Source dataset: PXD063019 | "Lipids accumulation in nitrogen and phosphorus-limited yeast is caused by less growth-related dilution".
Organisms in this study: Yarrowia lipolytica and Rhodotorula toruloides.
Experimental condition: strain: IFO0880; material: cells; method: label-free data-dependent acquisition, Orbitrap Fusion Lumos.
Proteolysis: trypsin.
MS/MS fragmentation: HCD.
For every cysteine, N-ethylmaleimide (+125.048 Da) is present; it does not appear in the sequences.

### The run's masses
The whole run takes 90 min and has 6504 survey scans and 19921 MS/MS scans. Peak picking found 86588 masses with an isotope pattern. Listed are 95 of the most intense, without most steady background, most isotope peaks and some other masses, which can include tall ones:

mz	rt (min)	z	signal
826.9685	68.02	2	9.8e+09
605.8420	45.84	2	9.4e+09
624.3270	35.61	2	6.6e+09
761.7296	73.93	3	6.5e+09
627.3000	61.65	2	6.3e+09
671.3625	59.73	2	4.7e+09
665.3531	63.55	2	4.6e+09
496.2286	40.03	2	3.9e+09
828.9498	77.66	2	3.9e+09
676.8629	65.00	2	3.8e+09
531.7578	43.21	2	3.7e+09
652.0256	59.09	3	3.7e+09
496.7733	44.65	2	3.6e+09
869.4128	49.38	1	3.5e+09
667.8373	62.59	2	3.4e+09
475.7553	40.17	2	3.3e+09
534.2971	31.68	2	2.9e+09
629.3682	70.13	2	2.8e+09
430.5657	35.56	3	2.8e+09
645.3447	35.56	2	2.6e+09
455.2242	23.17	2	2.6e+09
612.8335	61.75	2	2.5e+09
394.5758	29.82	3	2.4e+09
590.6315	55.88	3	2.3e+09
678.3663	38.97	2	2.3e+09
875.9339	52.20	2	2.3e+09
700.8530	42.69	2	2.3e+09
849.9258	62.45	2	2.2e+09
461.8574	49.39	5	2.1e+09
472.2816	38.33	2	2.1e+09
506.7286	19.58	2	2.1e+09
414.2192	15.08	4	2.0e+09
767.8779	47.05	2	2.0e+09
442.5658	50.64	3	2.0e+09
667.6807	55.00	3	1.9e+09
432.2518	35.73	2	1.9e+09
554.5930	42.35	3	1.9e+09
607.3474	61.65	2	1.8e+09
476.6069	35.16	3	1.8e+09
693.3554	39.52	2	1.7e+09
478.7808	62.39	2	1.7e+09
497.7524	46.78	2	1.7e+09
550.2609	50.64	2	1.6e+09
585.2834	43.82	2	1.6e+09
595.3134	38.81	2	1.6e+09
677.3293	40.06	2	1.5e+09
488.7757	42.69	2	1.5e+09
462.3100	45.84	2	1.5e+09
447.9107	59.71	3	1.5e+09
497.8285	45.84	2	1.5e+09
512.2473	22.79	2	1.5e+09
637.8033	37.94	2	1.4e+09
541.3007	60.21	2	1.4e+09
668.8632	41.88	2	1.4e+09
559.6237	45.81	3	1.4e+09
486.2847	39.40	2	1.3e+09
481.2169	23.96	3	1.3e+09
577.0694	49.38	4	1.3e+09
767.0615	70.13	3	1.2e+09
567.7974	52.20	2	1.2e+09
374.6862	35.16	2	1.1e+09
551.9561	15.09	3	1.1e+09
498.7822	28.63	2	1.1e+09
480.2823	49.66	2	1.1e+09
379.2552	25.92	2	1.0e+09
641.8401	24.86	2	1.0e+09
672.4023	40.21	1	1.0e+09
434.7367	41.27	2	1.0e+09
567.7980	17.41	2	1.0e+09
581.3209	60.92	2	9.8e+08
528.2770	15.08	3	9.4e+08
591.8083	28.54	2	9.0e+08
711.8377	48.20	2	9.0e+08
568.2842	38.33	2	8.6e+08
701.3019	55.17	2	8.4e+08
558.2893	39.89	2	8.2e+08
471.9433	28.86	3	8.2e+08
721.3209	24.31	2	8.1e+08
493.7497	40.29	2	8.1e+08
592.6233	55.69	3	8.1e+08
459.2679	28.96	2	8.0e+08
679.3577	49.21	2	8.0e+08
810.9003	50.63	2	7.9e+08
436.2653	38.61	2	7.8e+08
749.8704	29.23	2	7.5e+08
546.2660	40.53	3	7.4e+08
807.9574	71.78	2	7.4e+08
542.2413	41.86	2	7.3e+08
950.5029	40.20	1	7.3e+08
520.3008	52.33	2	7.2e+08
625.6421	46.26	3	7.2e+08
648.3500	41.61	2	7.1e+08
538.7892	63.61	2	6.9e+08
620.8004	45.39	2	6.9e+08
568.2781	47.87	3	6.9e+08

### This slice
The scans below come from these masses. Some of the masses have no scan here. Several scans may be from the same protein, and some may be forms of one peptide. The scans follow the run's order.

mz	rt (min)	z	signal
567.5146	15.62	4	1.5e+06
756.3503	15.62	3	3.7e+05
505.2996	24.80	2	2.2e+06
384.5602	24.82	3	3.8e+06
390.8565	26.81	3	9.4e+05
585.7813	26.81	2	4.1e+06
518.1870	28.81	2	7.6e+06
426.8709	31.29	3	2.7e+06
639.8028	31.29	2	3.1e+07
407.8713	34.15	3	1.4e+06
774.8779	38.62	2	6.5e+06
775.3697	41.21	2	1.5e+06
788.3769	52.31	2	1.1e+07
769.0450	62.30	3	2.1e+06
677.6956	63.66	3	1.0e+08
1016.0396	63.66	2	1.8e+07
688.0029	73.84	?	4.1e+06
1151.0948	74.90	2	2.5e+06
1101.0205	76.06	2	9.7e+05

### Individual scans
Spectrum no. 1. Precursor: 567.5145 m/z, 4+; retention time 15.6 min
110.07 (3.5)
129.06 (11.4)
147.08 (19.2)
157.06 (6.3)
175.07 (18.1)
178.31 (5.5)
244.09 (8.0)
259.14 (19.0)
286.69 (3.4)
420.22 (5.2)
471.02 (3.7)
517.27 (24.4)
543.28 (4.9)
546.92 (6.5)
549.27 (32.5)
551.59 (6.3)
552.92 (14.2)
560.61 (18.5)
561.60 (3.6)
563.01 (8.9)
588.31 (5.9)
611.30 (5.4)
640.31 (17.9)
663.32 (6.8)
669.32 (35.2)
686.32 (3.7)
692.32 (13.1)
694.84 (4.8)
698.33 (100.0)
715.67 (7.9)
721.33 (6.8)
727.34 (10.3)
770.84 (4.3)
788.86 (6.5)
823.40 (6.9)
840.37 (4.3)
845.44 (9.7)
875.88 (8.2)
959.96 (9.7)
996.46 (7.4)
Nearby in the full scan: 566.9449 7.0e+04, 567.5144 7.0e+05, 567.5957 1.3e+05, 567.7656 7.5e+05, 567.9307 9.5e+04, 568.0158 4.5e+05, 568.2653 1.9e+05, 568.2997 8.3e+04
Identified fragments:
ion	m/z
imm(H)	110.07
a2	147.08
b2-18	157.06
b2	175.07
b3-18	244.09
y5^2	259.14
y4	420.22
y5	517.27
y11^2	549.27
precursor-18^4	563.01
y6	588.31
y18^3	611.30
y19^3	640.31
y20^3	669.32
y14-17^2	686.32
y14^2	694.84
y21^3	698.33
y22^3	727.34
y16^2	823.40
b17^2	840.37
y9	845.44
b18^2	875.88
y19^2	959.96
Call: SSSSSADTRPGHHDGSLAPTGSR
Match probability: 99%
Source protein: Autophagy-related protein 9 (FGENESH: predicted gene_15.238, A0A0K3CUX3)

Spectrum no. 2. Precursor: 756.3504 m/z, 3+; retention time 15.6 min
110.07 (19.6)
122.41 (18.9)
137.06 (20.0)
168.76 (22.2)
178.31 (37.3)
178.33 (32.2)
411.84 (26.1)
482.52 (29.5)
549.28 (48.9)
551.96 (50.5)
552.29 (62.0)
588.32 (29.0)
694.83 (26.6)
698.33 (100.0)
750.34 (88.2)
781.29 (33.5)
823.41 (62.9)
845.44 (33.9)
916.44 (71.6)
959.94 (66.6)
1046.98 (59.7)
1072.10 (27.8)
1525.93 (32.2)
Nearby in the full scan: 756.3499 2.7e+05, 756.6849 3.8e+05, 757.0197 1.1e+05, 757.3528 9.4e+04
Same neutral mass as scan 1, at another charge and at about the same time. Shared peaks include that scan's y6, y9, y11^2, y14^2, y16^2, y19^2 and y21^3.
Identified fragments:
ion	m/z
imm(H)	110.07
y11^2	549.28
y6	588.32
y14^2	694.83
y21^3	698.33
precursor-18^3	750.34
y16^2	823.41
y9	845.44
y18^2	916.44
y19^2	959.94
b22^2	1046.98
Call: SSSSSADTRPGHHDGSLAPTGSR
Match probability: 90%
Source protein: Autophagy-related protein 9 (FGENESH: predicted gene_15.238, A0A0K3CUX3)

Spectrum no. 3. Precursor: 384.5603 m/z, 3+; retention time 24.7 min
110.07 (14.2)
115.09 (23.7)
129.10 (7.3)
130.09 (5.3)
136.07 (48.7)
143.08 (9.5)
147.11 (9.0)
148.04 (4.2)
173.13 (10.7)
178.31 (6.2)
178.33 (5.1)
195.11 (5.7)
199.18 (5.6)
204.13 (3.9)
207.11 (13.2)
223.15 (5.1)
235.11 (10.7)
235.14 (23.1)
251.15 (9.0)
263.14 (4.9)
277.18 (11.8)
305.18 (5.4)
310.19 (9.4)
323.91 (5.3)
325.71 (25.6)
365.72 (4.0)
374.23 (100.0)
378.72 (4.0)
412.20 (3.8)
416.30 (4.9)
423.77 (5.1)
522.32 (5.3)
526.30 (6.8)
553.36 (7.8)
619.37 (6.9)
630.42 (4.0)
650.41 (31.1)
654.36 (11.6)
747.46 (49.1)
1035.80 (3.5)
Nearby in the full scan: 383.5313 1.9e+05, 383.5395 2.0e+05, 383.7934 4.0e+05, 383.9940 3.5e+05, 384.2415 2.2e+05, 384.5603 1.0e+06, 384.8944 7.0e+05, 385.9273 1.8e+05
Identified fragments:
ion	m/z
imm(H)	110.07
a2	115.09
y1-18	129.10
y1-17	130.09
imm(Y)	136.07
b2	143.08
y1	147.11
int(PP)	195.11
int(AY-28)	207.11
int(HL-28)	223.15
int(AY)	235.11
int(YV-28)	235.14
int(HL)	251.15
int(YV)	263.14
y4^2	277.18
y5^2	325.71
y6-17^2	365.72
y6^2	374.23
y3	416.30
y7^2	423.77
y4	553.36
y5	650.41
y6	747.46
Call: AAYVPPHLRK
Match probability: 99%
Source protein: RNA helicase (FGENESH: predicted gene_2.381, A0A0K3CDW2)

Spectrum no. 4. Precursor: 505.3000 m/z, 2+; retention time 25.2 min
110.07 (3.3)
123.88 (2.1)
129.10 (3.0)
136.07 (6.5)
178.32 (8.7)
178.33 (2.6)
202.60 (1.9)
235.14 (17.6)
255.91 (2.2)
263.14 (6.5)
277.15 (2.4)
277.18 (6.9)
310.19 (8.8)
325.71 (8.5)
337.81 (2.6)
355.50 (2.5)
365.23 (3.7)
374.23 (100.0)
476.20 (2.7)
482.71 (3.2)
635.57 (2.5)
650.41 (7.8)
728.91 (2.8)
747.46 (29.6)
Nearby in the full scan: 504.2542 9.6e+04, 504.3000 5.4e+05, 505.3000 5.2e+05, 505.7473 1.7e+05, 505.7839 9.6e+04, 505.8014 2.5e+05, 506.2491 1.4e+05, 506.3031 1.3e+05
Relative to scan 3, this peptide measures about 142.07 Da lighter. Recurring here: that scan's y4^2, y5, y5^2, y6 and y6^2.
Identified fragments:
ion	m/z
imm(H)	110.07
y1-18	129.10
imm(Y)	136.07
a2	235.14
b2	263.14
y4^2	277.18
y5^2	325.71
y6^2	374.23
y5	650.41
y6	747.46
Call: YVPPHLRK
Match probability: 70%
Lower-ranked matches: something else - 30%
Source protein: RNA helicase (FGENESH: predicted gene_2.381, A0A0K3CDW2), if the peptide is right

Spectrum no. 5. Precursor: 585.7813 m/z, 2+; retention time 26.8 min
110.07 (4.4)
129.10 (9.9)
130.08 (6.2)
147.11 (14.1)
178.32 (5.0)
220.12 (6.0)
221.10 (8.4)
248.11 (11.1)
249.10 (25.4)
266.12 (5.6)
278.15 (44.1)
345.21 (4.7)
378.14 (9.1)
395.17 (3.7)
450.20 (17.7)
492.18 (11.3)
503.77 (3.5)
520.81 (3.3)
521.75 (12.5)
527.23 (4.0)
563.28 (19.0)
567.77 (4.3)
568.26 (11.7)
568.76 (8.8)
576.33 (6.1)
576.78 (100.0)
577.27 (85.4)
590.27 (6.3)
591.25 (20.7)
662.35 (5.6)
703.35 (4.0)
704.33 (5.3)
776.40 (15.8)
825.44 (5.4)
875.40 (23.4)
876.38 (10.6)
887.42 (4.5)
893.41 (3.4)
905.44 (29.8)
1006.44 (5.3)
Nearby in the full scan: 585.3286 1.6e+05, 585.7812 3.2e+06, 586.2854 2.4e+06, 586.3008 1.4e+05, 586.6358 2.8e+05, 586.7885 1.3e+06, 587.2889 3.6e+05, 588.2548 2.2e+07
Identified fragments:
ion	m/z
imm(H)	110.07
y1-18	129.10
y1-17	130.08
y1	147.11
b2-18	248.11
b2-17	249.10
b2	266.12
y2	278.15
b3-17	378.14
b3	395.17
y4	450.20
b4-17	492.18
y9^2	521.75
y5	563.28
precursor-18^2	576.78
precursor-17^2	577.27
b5-18	590.27
b5-17	591.25
y6	662.35
b6-18	703.35
b6-17	704.33
y7	776.40
b8-18	875.40
b8-17	876.38
y8-18	887.42
b8	893.41
y8	905.44
b9-18	1006.44
Call: QHENVIGDMK
Match probability: 99%
Source protein: DNA repair protein RAD50 (AAT19DRAFT_10801, A0A2S9ZY21)

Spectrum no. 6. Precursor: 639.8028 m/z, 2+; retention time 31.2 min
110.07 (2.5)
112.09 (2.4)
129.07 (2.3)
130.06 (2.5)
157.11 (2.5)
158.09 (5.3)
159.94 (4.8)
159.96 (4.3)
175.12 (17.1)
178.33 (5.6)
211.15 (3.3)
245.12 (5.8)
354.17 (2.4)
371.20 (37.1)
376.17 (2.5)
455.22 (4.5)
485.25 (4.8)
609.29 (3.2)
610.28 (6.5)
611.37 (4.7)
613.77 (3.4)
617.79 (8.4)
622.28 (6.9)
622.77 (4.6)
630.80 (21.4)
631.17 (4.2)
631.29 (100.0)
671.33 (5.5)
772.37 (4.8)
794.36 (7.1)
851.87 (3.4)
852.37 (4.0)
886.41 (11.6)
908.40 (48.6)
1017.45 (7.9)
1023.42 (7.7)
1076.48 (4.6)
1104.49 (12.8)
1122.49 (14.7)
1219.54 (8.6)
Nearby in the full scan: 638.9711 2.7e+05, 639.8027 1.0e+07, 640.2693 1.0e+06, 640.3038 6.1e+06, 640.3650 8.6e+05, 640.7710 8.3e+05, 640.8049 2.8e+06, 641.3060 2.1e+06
Identified fragments:
ion	m/z
imm(R-17)	112.09
y1-18	157.11
y1-17	158.09
y1	175.12
y2-17	245.12
b3-17	354.17
b3	371.20
y3-17	376.17
b4	485.25
precursor-18^2	630.80
precursor-17^2	631.29
b5	671.33
b6	772.37
y6	794.36
b7	886.41
y7	908.40
b8	1017.45
y8	1023.42
a9	1076.48
b9	1104.49
y9	1122.49
Call: RVDNWTNMSR
Match probability: 99%
Source protein: RHTO0S18e01222g2_1 (RHTO0S_18e01222g, A0A061BN53)

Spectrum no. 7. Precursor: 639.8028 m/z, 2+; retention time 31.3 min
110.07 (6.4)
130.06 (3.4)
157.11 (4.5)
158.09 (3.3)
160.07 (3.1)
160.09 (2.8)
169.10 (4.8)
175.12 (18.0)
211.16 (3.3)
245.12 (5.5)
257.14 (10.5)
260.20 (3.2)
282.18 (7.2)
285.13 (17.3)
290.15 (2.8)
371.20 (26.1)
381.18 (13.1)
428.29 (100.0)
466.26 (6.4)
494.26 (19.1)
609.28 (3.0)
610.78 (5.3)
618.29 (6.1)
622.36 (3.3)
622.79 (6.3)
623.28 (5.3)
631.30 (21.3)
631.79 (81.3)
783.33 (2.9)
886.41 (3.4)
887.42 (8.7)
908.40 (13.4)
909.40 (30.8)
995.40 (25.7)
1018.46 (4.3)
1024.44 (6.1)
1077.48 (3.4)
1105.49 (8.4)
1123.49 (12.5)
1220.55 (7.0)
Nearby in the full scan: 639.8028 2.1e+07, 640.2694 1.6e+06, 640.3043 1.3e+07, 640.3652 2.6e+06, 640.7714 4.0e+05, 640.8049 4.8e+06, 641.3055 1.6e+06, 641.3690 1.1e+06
Same precursor as scan 6 and at about the same time. Shared peaks include scan 6's b3, b7, y1 and y7.
Identified fragments:
ion	m/z
y1-18	157.11
y1-17	158.09
y1	175.12
y2-17	245.12
b3	371.20
precursor-17^2	631.30
b7	886.41
y7	908.40
y9-17	1105.49
Call: RVDNWTNMSR
Match probability: 90%
Source protein: RHTO0S18e01222g2_1 (RHTO0S_18e01222g, A0A061BN53)

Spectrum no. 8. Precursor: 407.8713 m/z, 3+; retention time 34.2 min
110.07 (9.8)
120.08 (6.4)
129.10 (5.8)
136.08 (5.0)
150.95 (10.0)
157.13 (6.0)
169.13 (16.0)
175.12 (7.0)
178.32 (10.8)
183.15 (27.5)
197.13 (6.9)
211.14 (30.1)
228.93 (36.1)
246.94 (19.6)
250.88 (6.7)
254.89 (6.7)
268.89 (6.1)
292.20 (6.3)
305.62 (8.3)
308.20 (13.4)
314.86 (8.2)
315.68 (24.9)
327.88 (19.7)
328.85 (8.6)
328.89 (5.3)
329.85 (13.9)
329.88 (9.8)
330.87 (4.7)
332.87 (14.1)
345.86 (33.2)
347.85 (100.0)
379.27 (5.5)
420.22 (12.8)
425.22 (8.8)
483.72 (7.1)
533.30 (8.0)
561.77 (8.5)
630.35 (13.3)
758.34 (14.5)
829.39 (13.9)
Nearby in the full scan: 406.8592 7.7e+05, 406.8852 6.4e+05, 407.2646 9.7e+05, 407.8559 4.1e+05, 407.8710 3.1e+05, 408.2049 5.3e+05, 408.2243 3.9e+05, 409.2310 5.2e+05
Identified fragments:
ion	m/z
imm(H)	110.07
imm(F)	120.08
a2	129.10
imm(Y)	136.08
y1	175.12
y3	425.22
y8^2	483.72
y10^2	561.77
y6	758.34
y7	829.39
Call: VGVHAGFEYSR
Match probability: 90%
Source protein: cystathionine gamma-lyase (Rt10032_c12g4812, A0A511KLH5)

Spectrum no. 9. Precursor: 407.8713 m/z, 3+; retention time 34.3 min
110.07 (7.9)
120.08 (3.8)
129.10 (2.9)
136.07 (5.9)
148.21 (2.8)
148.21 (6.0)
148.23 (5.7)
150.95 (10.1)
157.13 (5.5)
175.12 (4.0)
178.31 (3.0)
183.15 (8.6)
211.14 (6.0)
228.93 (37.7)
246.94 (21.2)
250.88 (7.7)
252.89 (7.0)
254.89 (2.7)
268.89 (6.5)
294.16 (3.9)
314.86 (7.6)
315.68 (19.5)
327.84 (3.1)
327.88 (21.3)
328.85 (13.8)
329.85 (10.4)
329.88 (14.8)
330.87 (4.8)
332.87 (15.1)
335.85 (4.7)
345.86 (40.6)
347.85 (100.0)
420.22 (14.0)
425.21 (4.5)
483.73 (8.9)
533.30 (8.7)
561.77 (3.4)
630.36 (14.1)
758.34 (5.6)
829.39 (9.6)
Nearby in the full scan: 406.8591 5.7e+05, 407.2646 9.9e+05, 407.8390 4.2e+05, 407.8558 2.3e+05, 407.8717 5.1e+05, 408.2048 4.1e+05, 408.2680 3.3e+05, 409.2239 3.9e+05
The same precursor as scan 8 and at about the same time. Shared peaks include that scan's y1, y3, y6, y7, y8^2 and y10^2.
Identified fragments:
ion	m/z
imm(H)	110.07
imm(F)	120.08
a2	129.10
imm(Y)	136.07
y1	175.12
y3	425.21
y8^2	483.73
y10^2	561.77
y6	758.34
y7	829.39
Call: VGVHAGFEYSR
Match probability: 90%
Source protein: cystathionine gamma-lyase (Rt10032_c12g4812, A0A511KLH5)

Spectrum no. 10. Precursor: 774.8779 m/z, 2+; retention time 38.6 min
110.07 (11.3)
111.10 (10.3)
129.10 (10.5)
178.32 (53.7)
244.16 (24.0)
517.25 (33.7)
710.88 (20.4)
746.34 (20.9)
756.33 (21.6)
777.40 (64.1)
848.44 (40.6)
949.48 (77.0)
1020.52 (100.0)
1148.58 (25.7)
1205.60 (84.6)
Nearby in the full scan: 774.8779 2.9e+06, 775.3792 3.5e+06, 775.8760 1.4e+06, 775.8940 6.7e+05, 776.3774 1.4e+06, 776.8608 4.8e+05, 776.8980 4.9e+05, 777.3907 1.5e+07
Identified fragments:
ion	m/z
y5	517.25
y7	777.40
y8	848.44
y9	949.48
y10	1020.52
y11	1148.58
y12	1205.60
Call: AGNTGQATAFINGGNR
Match probability: 90%
Source protein: RNA helicase (FGENESH: predicted gene_2.381, A0A0K3CDW2)

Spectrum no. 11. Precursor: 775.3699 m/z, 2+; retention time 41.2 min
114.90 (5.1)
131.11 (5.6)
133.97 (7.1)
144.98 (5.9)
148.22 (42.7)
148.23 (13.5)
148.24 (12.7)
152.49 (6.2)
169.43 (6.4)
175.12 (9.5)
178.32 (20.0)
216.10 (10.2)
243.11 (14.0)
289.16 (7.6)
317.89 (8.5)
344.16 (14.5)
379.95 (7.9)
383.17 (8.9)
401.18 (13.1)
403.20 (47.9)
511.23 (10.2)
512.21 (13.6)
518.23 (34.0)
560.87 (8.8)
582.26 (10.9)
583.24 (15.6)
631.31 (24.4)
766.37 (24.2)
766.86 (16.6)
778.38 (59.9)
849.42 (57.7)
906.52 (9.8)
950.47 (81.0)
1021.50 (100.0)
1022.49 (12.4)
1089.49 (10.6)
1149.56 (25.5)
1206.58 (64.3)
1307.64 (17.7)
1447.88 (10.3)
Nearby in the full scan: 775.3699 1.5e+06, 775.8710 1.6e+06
Compared with scan 10, this peptide measures about 0.98 Da heavier. Moved by the same mass: that scan's y5 to 518.23, y7 to 778.38, y8 to 849.42, y9 to 950.47, y10 to 1021.50.
Identified fragments:
ion	m/z
y1	175.12
int(NT)	216.10
b3	243.11
y2	289.16
b4	344.16
b5-18	383.17
b5	401.18
y4	403.20
b6-18	511.23
b6-17	512.21
y5	518.23
b7-18	582.26
b7-17	583.24
y6	631.31
precursor-17^2	766.86
y7	778.38
y8	849.42
y9	950.47
y10	1021.50
y11	1149.56
y12	1206.58
y13	1307.64
Call: AGNTGQATAFIN[Deamidated]GGNR
Match probability: 99%
Source protein: RNA helicase (FGENESH: predicted gene_2.381, A0A0K3CDW2)

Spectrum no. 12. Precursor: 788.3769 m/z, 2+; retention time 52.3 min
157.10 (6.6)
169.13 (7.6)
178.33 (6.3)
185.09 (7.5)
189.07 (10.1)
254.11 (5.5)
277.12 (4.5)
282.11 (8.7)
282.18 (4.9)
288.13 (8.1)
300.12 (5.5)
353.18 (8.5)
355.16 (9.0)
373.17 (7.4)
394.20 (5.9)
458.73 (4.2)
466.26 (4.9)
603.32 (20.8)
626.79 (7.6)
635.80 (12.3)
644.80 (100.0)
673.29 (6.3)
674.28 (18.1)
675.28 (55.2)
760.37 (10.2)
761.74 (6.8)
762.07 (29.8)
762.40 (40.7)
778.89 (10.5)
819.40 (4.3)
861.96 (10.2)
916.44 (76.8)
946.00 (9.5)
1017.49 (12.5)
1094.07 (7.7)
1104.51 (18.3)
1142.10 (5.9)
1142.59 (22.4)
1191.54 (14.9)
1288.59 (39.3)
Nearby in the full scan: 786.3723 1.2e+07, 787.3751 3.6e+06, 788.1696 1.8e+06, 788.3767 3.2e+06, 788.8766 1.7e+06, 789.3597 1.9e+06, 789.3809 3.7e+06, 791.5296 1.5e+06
Identified fragments:
ion	m/z
int(GV)	157.10
int(PS)	185.09
b2	189.07
int(DSP-18)	282.11
b3	288.13
int(DSP)	300.12
int(PSST)	373.17
y8^2	458.73
y5	603.32
y12-18^2	635.80
y12^2	644.80
y7	819.40
y8	916.44
y9	1017.49
y10	1104.51
y11	1191.54
y12	1288.59
Call: MGVPSSTPTDSPMLR
Match probability: 99%
Source protein: Acyltransferase ChoActase/COT/CPT (FGENESH: predicted gene_10.16, A0A0K3CK59)

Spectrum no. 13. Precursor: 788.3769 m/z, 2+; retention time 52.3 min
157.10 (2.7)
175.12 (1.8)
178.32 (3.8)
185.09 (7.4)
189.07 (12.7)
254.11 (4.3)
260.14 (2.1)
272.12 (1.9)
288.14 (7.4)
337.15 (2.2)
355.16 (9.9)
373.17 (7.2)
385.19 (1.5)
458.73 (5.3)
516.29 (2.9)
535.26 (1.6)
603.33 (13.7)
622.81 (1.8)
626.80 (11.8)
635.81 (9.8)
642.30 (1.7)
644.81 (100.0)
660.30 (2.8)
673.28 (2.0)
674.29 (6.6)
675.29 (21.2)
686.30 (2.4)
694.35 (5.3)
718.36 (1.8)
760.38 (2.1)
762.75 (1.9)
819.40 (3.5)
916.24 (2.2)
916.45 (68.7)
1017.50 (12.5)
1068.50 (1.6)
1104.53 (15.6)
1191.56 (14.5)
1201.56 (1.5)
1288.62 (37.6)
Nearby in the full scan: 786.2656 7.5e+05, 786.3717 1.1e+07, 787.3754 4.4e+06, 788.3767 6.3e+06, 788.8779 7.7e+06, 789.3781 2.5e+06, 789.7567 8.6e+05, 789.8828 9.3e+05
Same precursor as scan 12 and at about the same time. The peaks in common include scan 12's y7, y8, y8^2, y9, y10, y11, y12 and y12^2.
Identified fragments:
ion	m/z
int(GV)	157.10
y1	175.12
int(PS)	185.09
b2	189.07
int(PSS-18)	254.11
a3	260.14
int(PSS)	272.12
b3	288.14
int(PSST)	373.17
b4	385.19
y8^2	458.73
y4	516.29
y5	603.33
y12-18^2	635.81
b7-18	642.30
y12^2	644.81
b7	660.30
y13^2	694.35
y6	718.36
y7	819.40
y8	916.45
y9	1017.50
y10	1104.53
y11	1191.56
y12	1288.62
Call: MGVPSSTPTDSPMLR
Match probability: 99%
Source protein: Acyltransferase ChoActase/COT/CPT (FGENESH: predicted gene_10.16, A0A0K3CK59)

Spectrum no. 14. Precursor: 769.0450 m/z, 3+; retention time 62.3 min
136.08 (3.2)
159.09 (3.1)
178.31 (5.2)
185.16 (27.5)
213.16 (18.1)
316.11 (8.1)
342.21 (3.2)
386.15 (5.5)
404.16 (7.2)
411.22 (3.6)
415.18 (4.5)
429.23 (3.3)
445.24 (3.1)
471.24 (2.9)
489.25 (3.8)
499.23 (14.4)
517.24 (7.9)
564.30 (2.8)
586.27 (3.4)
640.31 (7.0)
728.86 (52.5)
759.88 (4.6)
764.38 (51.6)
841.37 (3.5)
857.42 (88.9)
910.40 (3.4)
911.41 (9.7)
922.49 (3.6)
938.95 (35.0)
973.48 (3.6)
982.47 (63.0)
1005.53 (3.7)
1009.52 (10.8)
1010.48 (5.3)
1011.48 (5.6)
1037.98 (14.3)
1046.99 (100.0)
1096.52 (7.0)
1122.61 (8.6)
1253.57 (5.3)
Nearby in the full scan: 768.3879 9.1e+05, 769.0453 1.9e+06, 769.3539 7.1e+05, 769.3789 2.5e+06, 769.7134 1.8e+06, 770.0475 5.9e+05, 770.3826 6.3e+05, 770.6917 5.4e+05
Identified fragments: none
Call: unidentified

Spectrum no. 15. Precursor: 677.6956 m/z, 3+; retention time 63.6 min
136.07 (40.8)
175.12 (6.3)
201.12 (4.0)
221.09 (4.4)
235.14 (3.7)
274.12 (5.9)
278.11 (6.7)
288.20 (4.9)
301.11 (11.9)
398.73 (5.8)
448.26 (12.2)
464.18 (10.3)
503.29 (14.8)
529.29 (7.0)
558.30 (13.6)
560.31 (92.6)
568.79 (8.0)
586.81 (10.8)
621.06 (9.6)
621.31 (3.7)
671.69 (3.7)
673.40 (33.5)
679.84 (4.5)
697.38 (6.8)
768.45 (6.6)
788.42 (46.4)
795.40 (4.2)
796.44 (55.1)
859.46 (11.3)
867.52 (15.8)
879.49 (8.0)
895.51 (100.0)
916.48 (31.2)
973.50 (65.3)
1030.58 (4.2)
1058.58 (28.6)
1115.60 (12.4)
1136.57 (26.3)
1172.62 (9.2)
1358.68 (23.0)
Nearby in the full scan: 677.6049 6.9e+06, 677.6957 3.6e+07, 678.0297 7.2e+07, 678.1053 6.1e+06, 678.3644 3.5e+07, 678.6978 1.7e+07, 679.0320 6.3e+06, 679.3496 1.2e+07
Identified fragments:
ion	m/z
imm(Y)	136.07
y1	175.12
int(YG)	221.09
b2	274.12
int(YGG)	278.11
y2	288.20
int(GGAD)	301.11
b7^2	398.73
b8^2	448.26
y4	503.29
b4	529.29
b10^2	558.30
y5	560.31
y11^2	568.79
b11^2	586.81
precursor-18^3	671.69
y6	673.40
b13^2	679.84
b6	697.38
a7	768.45
y7	788.42
b7	796.44
y8	859.46
a8	867.52
y17^2	879.49
b8	895.51
y9	916.48
y10	973.50
a9	1030.58
b9	1058.58
b10	1115.60
y11	1136.57
b11	1172.62
b13	1358.68
Call: SWVRPAVVYGGADIGSQLR
Match probability: 99%
Source protein: RNA helicase (FGENESH: predicted gene_2.381, A0A0K3CDW2)

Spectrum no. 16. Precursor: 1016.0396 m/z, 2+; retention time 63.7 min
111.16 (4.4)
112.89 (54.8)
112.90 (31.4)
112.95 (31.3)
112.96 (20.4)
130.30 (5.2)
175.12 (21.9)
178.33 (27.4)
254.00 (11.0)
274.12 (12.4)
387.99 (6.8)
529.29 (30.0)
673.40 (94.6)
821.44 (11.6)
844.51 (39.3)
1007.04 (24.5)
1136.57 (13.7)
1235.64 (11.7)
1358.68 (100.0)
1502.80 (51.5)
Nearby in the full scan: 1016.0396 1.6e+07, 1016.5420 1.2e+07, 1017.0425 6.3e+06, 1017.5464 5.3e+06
The same neutral mass as scan 15, at another charge and at about the same time. Shared peaks include scan 15's b2, b4, b13, y1, y6 and y11.
Identified fragments:
ion	m/z
y1	175.12
b2	274.12
b4	529.29
y6	673.40
y16-17^2	821.44
precursor-18^2	1007.04
y11	1136.57
y12	1235.64
b13	1358.68
y15	1502.80
Call: SWVRPAVVYGGADIGSQLR
Match probability: 90%
Source protein: RNA helicase (FGENESH: predicted gene_2.381, A0A0K3CDW2)

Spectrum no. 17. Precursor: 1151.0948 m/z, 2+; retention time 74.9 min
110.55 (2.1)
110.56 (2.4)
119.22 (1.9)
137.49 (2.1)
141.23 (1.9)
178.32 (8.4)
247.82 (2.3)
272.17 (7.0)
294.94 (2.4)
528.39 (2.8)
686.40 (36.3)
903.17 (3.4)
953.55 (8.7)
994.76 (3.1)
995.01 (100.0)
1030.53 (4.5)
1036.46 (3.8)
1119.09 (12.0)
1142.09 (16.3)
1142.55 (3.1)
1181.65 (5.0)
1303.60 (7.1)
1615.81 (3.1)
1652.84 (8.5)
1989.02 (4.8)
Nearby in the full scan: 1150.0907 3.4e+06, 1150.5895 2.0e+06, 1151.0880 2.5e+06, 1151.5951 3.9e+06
Identified fragments:
ion	m/z
y2	272.17
y6	686.40
y9	953.55
y22^2	995.01
y23^2	1030.53
precursor-18^2	1142.09
y12	1181.65
b19	1615.81
y18	1652.84
y22	1989.02
Call: QLAPPAAGGGGGWGGNPAVPAFVPR
Match probability: 90%
Source protein: RNA helicase (FGENESH: predicted gene_2.381, A0A0K3CDW2)

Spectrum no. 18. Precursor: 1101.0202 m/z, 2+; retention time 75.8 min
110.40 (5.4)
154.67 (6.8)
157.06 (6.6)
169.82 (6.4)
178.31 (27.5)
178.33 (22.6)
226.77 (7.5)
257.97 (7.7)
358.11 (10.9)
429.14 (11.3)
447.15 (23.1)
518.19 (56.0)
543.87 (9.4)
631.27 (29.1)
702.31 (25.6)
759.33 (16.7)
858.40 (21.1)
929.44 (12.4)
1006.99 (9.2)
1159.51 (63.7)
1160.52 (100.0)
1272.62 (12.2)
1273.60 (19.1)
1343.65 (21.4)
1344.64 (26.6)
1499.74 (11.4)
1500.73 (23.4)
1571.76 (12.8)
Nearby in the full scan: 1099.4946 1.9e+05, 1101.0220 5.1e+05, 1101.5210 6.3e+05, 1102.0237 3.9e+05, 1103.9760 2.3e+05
Identified fragments:
ion	m/z
b3-18	358.11
b4-18	429.14
b4	447.15
b5	518.19
b6	631.27
b7	702.31
b8	759.33
b9	858.40
b10	929.44
y10	1159.51
y11	1272.62
y12	1343.65
y12 13C	1344.64
y14	1499.74
Call: [Acetyl]-MDSAALAGVAIPQQEANESEK
Match probability: 90%
Source protein: RHTO0S18e01222g2_1 (RHTO0S_18e01222g, A0A061BN53)

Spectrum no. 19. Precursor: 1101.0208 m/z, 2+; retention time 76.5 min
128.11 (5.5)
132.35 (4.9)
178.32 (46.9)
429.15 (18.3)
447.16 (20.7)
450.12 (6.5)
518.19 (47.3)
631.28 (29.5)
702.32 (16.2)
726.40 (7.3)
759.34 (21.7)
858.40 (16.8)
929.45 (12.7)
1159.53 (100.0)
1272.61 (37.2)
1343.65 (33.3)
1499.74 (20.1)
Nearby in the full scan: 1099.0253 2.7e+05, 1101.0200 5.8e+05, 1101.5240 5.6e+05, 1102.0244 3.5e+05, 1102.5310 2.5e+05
Same precursor as scan 18. The peaks in common include scan 18's b7, b8, b9, b10, y10, y11, y12 and y14.
Identified fragments:
ion	m/z
b4-18	429.15
b4	447.16
b5	518.19
b6	631.28
b7	702.32
b8	759.34
b9	858.40
b10	929.45
y10	1159.53
y11	1272.61
y12	1343.65
y14	1499.74
Call: [Acetyl]-MDSAALAGVAIPQQEANESEK
Match probability: 90%
Source protein: RHTO0S18e01222g2_1 (RHTO0S_18e01222g, A0A061BN53)

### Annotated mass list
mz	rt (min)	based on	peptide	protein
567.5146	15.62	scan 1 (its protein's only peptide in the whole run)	SSSSSADTRPGHHDGSLAPTGSR	Autophagy-related protein 9 (A0A0K3CUX3) (rests on one peptide)
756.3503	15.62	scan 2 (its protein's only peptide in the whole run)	SSSSSADTRPGHHDGSLAPTGSR	Autophagy-related protein 9 (A0A0K3CUX3) (rests on one peptide)
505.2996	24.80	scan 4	YVPPHLRK (uncertain)	RNA helicase (A0A0K3CDW2), if the peptide is right
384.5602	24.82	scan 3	AAYVPPHLRK	RNA helicase (A0A0K3CDW2)
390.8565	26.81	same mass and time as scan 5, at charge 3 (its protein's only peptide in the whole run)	QHENVIGDMK	DNA repair protein RAD50 (A0A2S9ZY21) (rests on one peptide)
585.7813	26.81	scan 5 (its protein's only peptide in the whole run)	QHENVIGDMK	DNA repair protein RAD50 (A0A2S9ZY21) (rests on one peptide)
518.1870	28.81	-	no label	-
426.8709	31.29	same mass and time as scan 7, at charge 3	RVDNWTNMSR	RHTO0S18e01222g2_1 (A0A061BN53)
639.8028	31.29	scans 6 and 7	RVDNWTNMSR	RHTO0S18e01222g2_1 (A0A061BN53)
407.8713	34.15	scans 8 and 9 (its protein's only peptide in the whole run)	VGVHAGFEYSR	cystathionine gamma-lyase (A0A511KLH5) (rests on one peptide)
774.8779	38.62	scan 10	AGNTGQATAFINGGNR	RNA helicase (A0A0K3CDW2)
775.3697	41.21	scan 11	AGNTGQATAFIN[Deamidated]GGNR	RNA helicase (A0A0K3CDW2)
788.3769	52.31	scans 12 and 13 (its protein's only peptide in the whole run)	MGVPSSTPTDSPMLR	Acyltransferase ChoActase/COT/CPT (A0A0K3CK59) (rests on one peptide)
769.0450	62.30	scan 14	no label	-
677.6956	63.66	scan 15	SWVRPAVVYGGADIGSQLR	RNA helicase (A0A0K3CDW2)
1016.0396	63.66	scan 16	SWVRPAVVYGGADIGSQLR	RNA helicase (A0A0K3CDW2)
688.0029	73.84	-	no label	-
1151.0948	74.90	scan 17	QLAPPAAGGGGGWGGNPAVPAFVPR	RNA helicase (A0A0K3CDW2)
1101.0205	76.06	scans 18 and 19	[Acetyl]-MDSAALAGVAIPQQEANESEK	RHTO0S18e01222g2_1 (A0A061BN53)

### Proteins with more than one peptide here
- Scans 3, 10, 11, 15, 16 and 17: 4 peptides of RNA helicase (FGENESH: predicted gene_2.381, A0A0K3CDW2). These scans cover residues 28-37, 55-79, 287-305 and 529-544 of its 659 residues. Scan 4 may belong here too.
- Scans 6, 7, 18 and 19: 2 peptides of RHTO0S18e01222g2_1 (RHTO0S_18e01222g, A0A061BN53). These scans cover residues 1-21 and 530-539 of its 598 residues.